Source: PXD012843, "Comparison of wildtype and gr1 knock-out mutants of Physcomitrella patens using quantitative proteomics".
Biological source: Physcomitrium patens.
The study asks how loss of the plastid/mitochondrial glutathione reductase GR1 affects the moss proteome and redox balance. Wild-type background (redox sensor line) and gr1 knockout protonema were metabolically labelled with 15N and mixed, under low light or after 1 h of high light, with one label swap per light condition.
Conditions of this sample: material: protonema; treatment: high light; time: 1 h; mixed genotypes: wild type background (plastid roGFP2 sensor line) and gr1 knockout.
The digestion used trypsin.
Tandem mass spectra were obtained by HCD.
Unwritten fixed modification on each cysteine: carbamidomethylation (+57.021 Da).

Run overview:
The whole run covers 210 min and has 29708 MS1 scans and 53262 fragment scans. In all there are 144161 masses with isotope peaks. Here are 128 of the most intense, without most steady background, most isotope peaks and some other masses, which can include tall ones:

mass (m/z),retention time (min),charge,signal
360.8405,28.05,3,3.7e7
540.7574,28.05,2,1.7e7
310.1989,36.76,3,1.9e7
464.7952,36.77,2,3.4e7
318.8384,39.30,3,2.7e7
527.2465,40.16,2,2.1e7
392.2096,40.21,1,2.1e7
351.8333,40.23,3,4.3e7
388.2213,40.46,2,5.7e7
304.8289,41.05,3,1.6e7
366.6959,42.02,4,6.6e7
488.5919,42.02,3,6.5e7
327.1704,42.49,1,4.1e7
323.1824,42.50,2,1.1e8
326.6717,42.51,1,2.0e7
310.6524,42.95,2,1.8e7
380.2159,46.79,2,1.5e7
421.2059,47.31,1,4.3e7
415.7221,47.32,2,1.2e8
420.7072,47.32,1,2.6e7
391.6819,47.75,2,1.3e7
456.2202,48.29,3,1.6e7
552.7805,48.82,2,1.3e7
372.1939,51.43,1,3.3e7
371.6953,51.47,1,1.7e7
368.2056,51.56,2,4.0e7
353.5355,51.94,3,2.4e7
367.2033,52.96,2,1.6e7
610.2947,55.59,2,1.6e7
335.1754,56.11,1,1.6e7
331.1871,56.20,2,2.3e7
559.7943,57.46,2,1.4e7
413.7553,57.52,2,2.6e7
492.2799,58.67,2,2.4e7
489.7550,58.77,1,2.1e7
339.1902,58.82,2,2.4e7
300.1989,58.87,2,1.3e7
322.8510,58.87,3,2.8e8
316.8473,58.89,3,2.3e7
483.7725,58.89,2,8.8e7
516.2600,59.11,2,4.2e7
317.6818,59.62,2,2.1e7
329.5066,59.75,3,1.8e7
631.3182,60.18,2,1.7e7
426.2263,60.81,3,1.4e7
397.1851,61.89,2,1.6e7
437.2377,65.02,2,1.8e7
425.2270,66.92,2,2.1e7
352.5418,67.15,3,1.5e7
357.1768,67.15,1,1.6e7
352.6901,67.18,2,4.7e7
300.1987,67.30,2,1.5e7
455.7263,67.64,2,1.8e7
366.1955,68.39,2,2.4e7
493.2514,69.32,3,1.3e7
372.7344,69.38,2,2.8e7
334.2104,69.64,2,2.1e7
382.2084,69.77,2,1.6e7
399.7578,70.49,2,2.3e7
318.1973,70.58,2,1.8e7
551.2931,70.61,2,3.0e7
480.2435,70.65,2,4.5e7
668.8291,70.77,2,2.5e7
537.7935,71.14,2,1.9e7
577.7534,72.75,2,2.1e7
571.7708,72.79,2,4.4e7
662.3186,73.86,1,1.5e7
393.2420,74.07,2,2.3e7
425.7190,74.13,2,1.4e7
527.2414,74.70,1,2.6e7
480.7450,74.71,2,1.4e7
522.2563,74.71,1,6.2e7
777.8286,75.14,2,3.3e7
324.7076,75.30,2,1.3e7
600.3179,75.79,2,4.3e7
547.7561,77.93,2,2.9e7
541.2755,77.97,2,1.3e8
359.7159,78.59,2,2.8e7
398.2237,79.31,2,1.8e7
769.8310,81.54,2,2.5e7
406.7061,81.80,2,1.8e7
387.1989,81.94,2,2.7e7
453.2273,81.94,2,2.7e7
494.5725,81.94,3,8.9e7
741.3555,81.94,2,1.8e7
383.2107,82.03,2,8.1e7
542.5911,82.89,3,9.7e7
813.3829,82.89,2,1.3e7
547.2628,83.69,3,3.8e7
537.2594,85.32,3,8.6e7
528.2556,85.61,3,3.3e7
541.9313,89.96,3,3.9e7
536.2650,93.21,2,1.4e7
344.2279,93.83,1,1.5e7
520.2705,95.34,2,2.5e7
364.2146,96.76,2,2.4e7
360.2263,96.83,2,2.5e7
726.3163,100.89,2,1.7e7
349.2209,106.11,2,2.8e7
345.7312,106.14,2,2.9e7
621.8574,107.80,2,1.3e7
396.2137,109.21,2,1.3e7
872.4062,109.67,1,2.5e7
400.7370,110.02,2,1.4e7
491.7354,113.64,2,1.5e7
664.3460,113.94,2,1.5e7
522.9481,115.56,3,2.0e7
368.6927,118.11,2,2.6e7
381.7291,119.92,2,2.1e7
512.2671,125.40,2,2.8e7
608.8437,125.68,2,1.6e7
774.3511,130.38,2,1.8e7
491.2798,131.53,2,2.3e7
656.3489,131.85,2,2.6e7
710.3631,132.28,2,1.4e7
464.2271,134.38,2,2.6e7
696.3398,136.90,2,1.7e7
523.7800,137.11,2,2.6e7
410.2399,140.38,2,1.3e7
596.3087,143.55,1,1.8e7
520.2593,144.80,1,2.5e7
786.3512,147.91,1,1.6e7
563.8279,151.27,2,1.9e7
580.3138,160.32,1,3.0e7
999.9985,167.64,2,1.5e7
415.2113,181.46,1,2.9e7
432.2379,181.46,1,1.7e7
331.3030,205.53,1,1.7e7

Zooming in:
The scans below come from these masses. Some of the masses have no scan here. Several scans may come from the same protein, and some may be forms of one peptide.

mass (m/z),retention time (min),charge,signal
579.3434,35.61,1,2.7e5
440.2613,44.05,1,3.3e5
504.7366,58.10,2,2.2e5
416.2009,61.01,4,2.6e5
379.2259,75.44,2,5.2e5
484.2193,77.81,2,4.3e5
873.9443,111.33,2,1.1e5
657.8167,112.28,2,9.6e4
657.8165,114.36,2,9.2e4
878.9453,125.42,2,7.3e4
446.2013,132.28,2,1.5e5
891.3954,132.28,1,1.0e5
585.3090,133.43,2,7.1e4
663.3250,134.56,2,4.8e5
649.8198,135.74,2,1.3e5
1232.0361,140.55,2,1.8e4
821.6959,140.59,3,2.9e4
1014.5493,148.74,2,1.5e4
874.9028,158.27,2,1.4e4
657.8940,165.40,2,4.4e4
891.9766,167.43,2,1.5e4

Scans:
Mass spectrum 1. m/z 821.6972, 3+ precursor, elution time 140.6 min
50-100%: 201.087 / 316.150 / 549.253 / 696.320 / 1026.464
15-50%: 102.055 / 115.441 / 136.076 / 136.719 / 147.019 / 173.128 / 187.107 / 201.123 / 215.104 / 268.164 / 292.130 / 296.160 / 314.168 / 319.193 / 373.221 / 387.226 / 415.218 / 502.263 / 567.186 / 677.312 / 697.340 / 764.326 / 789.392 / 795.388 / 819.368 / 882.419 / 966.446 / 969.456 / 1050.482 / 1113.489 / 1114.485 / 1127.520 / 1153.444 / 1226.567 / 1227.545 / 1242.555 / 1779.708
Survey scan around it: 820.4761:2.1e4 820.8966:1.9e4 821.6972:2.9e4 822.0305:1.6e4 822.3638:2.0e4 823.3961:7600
First choice: EAIEYQVDGSEDTGSSVFDDATK
Confidence: 0.99
Fragment annotation:
ion	m/z
a1+	102.055
Y immonium	136.076
b2+	201.087
b3-H2O+	296.160
b3+	314.168
y3+	319.193
y5+	549.253
y6+	696.320
y7+	795.388
y8+	882.419
y9+	969.456
y10+	1026.464
y11+	1127.520
y12+	1242.555

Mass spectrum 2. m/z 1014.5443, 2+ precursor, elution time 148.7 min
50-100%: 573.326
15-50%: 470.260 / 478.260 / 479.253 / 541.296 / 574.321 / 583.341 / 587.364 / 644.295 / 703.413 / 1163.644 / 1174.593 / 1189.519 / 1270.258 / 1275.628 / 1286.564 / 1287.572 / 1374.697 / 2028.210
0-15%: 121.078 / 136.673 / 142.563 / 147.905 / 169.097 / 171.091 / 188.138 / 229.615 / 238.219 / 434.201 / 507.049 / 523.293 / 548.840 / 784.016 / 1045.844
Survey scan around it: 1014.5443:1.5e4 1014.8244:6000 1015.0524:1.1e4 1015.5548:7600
First choice: APSSVVLVTADSSGAIPEISK
Confidence: 0.90
Fragment annotation:
ion	m/z
b2+	169.097
internal-PSSVV	470.260
b6-H2O+	523.293
b6+	541.296
y5+	573.326
internal-PSSVVL	583.341
y12+	1174.593
y13+	1275.628
y14+	1374.697

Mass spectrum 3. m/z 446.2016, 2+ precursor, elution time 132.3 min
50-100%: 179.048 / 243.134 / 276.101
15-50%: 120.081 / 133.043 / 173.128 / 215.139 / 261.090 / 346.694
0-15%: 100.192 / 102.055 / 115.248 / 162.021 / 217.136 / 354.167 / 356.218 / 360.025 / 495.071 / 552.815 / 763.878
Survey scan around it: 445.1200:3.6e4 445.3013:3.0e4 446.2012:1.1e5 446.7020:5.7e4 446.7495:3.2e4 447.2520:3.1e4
First choice: LEIMEPC
Confidence: 0.95
Fragment annotation:
ion	m/z
E immonium	102.055
C(cam) immonium	133.043
y1+	179.048
a2+	215.139
b2+	243.134
internal-ME	261.090
y2+	276.101
b3+	356.218

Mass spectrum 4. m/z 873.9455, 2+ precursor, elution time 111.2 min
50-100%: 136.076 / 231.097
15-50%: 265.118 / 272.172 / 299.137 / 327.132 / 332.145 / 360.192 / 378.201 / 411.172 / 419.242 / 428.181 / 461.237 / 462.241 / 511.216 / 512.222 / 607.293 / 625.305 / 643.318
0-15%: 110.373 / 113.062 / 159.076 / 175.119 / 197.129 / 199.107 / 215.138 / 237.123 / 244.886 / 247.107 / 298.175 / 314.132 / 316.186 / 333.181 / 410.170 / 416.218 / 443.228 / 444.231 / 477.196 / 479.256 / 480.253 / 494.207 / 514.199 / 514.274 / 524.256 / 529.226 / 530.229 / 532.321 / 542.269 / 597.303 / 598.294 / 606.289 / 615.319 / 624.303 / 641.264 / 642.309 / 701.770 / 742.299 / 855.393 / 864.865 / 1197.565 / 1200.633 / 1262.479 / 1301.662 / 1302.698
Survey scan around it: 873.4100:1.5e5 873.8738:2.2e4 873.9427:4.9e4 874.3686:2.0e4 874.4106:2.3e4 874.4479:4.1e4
First choice: SAESATGQNQQIIFPR
Confidence: 0.90
Fragment annotation:
ion	m/z
b2+	159.076
y1+	175.119
y2+	272.172
y3+	419.242
b5-H2O+	428.181
b6-H2O+	529.226
y4+	532.321
b12-H2O+	1197.565
y10+	1200.633

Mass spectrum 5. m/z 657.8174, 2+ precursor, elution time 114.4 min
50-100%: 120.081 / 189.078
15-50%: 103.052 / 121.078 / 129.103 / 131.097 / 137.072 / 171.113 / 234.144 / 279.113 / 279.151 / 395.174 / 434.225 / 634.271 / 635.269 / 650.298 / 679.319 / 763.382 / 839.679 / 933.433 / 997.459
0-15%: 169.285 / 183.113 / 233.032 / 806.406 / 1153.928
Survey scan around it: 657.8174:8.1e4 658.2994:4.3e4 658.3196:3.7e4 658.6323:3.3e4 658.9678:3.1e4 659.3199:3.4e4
First choice: IGFSM[+15.9949]ITDAESK
Confidence: 0.99
Fragment annotation:
ion	m/z
F immonium	120.081
y1-H2O+	129.103
b2+	171.113
y2+	234.144
y4+	434.225
y6+	650.298
y7+	763.382
y9+	997.459

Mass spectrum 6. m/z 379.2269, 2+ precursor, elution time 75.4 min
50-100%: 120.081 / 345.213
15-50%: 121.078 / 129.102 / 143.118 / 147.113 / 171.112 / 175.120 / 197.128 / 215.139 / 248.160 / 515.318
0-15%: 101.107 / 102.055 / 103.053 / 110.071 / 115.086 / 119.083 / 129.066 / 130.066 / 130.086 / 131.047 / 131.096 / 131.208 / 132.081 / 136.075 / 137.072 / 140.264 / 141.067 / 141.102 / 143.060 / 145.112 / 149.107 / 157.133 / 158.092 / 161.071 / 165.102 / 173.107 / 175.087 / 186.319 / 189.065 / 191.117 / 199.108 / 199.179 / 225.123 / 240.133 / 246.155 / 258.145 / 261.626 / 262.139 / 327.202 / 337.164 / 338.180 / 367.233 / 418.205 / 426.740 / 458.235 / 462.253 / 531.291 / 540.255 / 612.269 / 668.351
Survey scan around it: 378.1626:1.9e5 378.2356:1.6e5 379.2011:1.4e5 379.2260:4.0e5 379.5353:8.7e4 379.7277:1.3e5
First choice: unidentified

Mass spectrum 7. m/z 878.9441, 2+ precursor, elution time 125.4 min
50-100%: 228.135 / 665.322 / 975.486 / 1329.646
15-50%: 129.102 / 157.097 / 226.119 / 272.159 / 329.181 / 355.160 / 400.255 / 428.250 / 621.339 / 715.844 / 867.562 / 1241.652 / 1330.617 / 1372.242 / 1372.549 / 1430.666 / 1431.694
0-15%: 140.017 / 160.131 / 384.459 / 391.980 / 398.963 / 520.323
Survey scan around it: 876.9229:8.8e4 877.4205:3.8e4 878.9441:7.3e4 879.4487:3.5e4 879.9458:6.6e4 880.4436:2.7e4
First choice: GVAVTPQEPEMSAAELK
Confidence: 0.90
Fragment annotation:
ion	m/z
a2+	129.102
b2+	157.097
internal-PQ	226.119
b3+	228.135
internal-AVT	272.159
internal-PQE	355.160
a5+	400.255
b5+	428.250
y12++	665.322
y13++	715.844
y9+	975.486
y12+	1329.646
y13+	1430.666

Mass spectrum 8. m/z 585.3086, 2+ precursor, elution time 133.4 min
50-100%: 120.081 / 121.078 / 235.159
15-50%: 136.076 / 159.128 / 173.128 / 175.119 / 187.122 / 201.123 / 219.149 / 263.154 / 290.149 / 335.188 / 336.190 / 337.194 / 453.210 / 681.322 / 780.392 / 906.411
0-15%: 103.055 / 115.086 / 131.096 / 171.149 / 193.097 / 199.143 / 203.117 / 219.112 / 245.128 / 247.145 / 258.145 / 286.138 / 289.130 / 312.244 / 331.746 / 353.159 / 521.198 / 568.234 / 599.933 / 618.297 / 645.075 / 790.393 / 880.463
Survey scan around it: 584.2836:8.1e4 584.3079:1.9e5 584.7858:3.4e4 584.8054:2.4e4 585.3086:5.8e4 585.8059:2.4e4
First choice: AAFVVIDYDR selected as M+1
Confidence: 0.99
Fragment annotation:
ion	m/z
a2+	115.086
F immonium	120.081
Y immonium	136.076
y1+	175.119
b3+	290.149
y3+	453.210
y4+	568.234
y5+	681.322
y6+	780.392

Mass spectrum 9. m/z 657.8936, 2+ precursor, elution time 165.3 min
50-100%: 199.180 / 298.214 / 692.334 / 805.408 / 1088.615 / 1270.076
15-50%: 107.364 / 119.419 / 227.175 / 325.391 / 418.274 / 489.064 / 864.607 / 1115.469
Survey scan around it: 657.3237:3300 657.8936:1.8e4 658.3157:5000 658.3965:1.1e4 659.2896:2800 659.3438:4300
First choice: LIAVILPSFGER
Confidence: 0.90
Fragment annotation:
ion	m/z
a2+	199.180
b2+	227.175
b3+	298.214
y6+	692.334
y7+	805.408
y10+	1088.615

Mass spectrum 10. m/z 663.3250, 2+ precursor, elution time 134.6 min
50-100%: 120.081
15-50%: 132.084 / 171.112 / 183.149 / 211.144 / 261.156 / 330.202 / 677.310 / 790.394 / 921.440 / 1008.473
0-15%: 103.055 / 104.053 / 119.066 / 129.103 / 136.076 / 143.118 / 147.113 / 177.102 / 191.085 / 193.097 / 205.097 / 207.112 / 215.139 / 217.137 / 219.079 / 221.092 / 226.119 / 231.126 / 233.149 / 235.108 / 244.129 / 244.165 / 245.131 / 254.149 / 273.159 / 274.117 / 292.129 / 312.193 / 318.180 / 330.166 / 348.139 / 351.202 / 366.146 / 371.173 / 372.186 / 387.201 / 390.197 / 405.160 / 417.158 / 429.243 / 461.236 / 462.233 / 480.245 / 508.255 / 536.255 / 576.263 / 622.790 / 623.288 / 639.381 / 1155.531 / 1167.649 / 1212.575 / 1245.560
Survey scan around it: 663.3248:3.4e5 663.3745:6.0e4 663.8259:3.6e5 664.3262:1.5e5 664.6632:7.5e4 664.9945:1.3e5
First choice: IGFSMITDAENK
Confidence: 0.99
Fragment annotation:
ion	m/z
M immonium	104.053
F immonium	120.081
y1-H2O+	129.103
a2+	143.118
y1+	147.113
b2+	171.112
internal-GF-CO	177.102
internal-SM-CO	191.085
internal-GF	205.097
internal-FS-CO	207.112
internal-IT	215.139
internal-MI-CO	217.137
internal-SM	219.079
internal-FS	235.108
y2-NH3+	244.129
internal-MI	245.131
y2+	261.156
internal-GFS-H2O	274.117
internal-GFS	292.129
b3+	318.180
internal-ITD	330.166
internal-FSM-H2O	348.139
internal-FSM	366.146
y3-H2O+	372.186
b4-H2O+	387.201
y3+	390.197
internal-TDAE	417.158
y4+	461.236
a5+	508.255
b5+	536.255
y5+	576.263
y6+	677.310
y7+	790.394
y8+	921.440
y9+	1008.473
y10+	1155.531

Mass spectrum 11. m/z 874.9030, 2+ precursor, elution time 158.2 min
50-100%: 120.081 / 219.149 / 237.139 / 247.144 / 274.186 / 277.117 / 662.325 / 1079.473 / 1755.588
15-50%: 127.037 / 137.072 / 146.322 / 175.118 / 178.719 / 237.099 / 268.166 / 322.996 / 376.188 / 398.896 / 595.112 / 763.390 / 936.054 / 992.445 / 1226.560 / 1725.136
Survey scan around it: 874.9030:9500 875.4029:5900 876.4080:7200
First choice: VFEFFSDCGTVADVR
Confidence: 0.99
Fragment annotation:
ion	m/z
F immonium	120.081
y1+	175.118
a2+	219.149
b2+	247.144
y2+	274.186
internal-FE	277.117
b3+	376.188
y9+	992.445
y10+	1079.473
y11+	1226.560

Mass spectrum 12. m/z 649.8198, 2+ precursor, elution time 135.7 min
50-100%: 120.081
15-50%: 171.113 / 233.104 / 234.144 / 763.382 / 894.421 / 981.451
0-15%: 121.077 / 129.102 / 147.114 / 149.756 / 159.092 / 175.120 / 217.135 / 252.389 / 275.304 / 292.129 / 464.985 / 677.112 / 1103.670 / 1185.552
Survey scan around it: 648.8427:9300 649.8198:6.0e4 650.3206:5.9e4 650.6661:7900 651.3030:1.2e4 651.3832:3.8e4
Relative to scan 5, this peptide measures about 16.00 Da lighter. Shared peaks include scan 5's b2+, y2+ and y7+. Moved by the same mass: that scan's y9+ to 981.451.
First choice: IGFSMITDAESK
Confidence: 0.99
Fragment annotation:
ion	m/z
F immonium	120.081
y1-H2O+	129.102
y1+	147.114
b2+	171.113
y2+	234.144
internal-GFS	292.129
y7+	763.382
y8+	894.421
y9+	981.451
y11+	1185.552

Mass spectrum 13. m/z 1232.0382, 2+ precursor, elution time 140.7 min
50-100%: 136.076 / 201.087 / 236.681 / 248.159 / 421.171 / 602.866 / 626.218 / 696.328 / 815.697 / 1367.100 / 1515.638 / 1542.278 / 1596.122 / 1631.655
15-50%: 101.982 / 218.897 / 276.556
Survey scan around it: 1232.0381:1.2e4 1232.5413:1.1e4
First choice: EAIEYQVDGSEDTGSSVFDDATK
Confidence: 0.60
Also possible: none of these 0.40
Fragment annotation:
ion	m/z
Y immonium	136.076
b2+	201.087
y2+	248.159
internal-EYQ	421.171
y6+	696.328
y15+	1515.638

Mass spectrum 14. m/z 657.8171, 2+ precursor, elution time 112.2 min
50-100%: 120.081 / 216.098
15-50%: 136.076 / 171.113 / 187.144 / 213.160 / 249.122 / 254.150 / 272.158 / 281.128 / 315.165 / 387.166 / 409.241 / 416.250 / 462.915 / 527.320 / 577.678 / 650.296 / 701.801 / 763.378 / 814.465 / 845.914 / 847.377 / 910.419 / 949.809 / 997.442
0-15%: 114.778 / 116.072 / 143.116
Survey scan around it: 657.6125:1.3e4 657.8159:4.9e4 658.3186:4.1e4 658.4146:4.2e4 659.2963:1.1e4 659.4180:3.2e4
The same precursor as scan 5, but 2 min earlier. Recurring here: that scan's b2+, y6+, y7+ and y9+.
First choice: IGFSM[+15.9949]ITDAESK
Confidence: 0.90
Fragment annotation:
ion	m/z
F immonium	120.081
a2+	143.116
b2+	171.113
y6+	650.296
y7+	763.378
y8+	910.419
y9+	997.442

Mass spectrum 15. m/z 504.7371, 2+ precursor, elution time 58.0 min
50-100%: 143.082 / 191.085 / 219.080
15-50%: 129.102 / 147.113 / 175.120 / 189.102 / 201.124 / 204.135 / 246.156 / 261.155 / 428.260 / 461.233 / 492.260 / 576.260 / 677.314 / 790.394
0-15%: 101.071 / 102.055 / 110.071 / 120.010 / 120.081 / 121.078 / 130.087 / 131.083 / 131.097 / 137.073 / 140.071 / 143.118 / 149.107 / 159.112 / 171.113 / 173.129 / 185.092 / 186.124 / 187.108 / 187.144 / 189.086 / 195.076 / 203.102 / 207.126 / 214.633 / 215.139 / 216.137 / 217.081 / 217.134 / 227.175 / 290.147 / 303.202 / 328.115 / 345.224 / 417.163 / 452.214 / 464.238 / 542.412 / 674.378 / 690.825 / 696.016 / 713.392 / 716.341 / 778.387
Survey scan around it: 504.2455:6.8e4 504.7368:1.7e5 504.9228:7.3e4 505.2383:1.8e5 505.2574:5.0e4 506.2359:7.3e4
Against scan 10, the neutral mass is about 317.18 Da lighter. The peaks in common include scan 10's y1+, y2+, y4+, y5+, y6+ and y7+. Shifted by that mass: that scan's b5+ to 219.080 (b2+ here).
First choice: SMITDAENK
Confidence: 0.99
Fragment annotation:
ion	m/z
E immonium	102.055
y1-H2O+	129.102
y1-NH3+	130.087
y1+	147.113
a2+	191.085
b2+	219.080
y2+	261.155
internal-TDAE	417.163
y8-H2O++	452.214
y4+	461.233
y5+	576.260
y6+	677.314
y7+	790.394

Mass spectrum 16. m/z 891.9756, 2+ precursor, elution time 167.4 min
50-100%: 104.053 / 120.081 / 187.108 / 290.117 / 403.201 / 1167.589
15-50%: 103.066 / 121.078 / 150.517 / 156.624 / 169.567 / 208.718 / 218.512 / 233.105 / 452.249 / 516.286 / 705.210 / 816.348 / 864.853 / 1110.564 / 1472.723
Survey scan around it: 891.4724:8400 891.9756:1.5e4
First choice: SAMILVGSAFTDVETIK selected as M+1
Confidence: 0.90
Fragment annotation:
ion	m/z
M immonium	104.053
F immonium	120.081
b3+	290.117
b4+	403.201
b5+	516.286
y10+	1110.564
y11+	1167.589

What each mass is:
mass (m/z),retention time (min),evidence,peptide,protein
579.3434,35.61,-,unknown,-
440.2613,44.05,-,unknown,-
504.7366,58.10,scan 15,SMITDAENK,Cysteine synthase (A0A2K1IZX4)
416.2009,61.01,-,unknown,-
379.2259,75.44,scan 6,unknown,-
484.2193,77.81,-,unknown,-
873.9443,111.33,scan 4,SAESATGQNQQIIFPR,phosphoenolpyruvate carboxykinase (ATP) (A0A2K1J794)
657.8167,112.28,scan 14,IGFSM[+15.9949]ITDAESK,a variant or close relative of Cysteine synthase (A0A2K1IZX4)
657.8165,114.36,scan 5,IGFSM[+15.9949]ITDAESK,a variant or close relative of Cysteine synthase (A0A2K1IZX4)
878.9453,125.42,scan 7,GVAVTPQEPEMSAAELK,Uncharacterized protein (A0A2K1KN72)
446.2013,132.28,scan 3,LEIMEPC,Cysteine synthase (A0A2K1IZX4)
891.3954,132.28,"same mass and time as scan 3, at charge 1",LEIMEPC,Cysteine synthase (A0A2K1IZX4)
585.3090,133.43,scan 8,AAFVVIDYDR selected as M+1,phosphoenolpyruvate carboxykinase (ATP) (A0A2K1J794)
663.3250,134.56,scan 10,IGFSMITDAENK,Cysteine synthase (A0A2K1IZX4)
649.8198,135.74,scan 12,IGFSMITDAESK,a variant or close relative of Cysteine synthase (A0A2K1IZX4)
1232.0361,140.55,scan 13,EAIEYQVDGSEDTGSSVFDDATK (uncertain),"Uncharacterized protein (A0A2K1KN72), if the peptide is right"
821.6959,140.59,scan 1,EAIEYQVDGSEDTGSSVFDDATK,Uncharacterized protein (A0A2K1KN72)
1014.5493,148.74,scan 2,APSSVVLVTADSSGAIPEISK,phosphoenolpyruvate carboxykinase (ATP) (A0A2K1J794)
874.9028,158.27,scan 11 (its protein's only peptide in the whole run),VFEFFSDCGTVADVR,RRM domain-containing protein (A0A2K1LB68) (rests on one peptide)
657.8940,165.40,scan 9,LIAVILPSFGER,Cysteine synthase (A0A2K1IZX4)
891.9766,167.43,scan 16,SAMILVGSAFTDVETIK selected as M+1,phosphoenolpyruvate carboxykinase (ATP) (A0A2K1J794)

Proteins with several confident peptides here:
- Scans 1 and 7: 2 peptides of Uncharacterized protein (LOC112281643, A0A2K1KN72). These scans cover residues 79-95 and 161-183 of its 186 residues. Scan 13 may belong here too.
- Scans 2, 4, 8 and 16: 4 peptides of phosphoenolpyruvate carboxykinase (ATP) (PHYPA_020502, A0A2K1J794). These scans cover residues 35-50, 207-233 and 314-334 of its 446 residues.
- Scans 3, 5, 9, 10, 12, 14 and 15: 5 peptides of Cysteine synthase (LOC112295490, A0A2K1IZX4) or of its close relatives.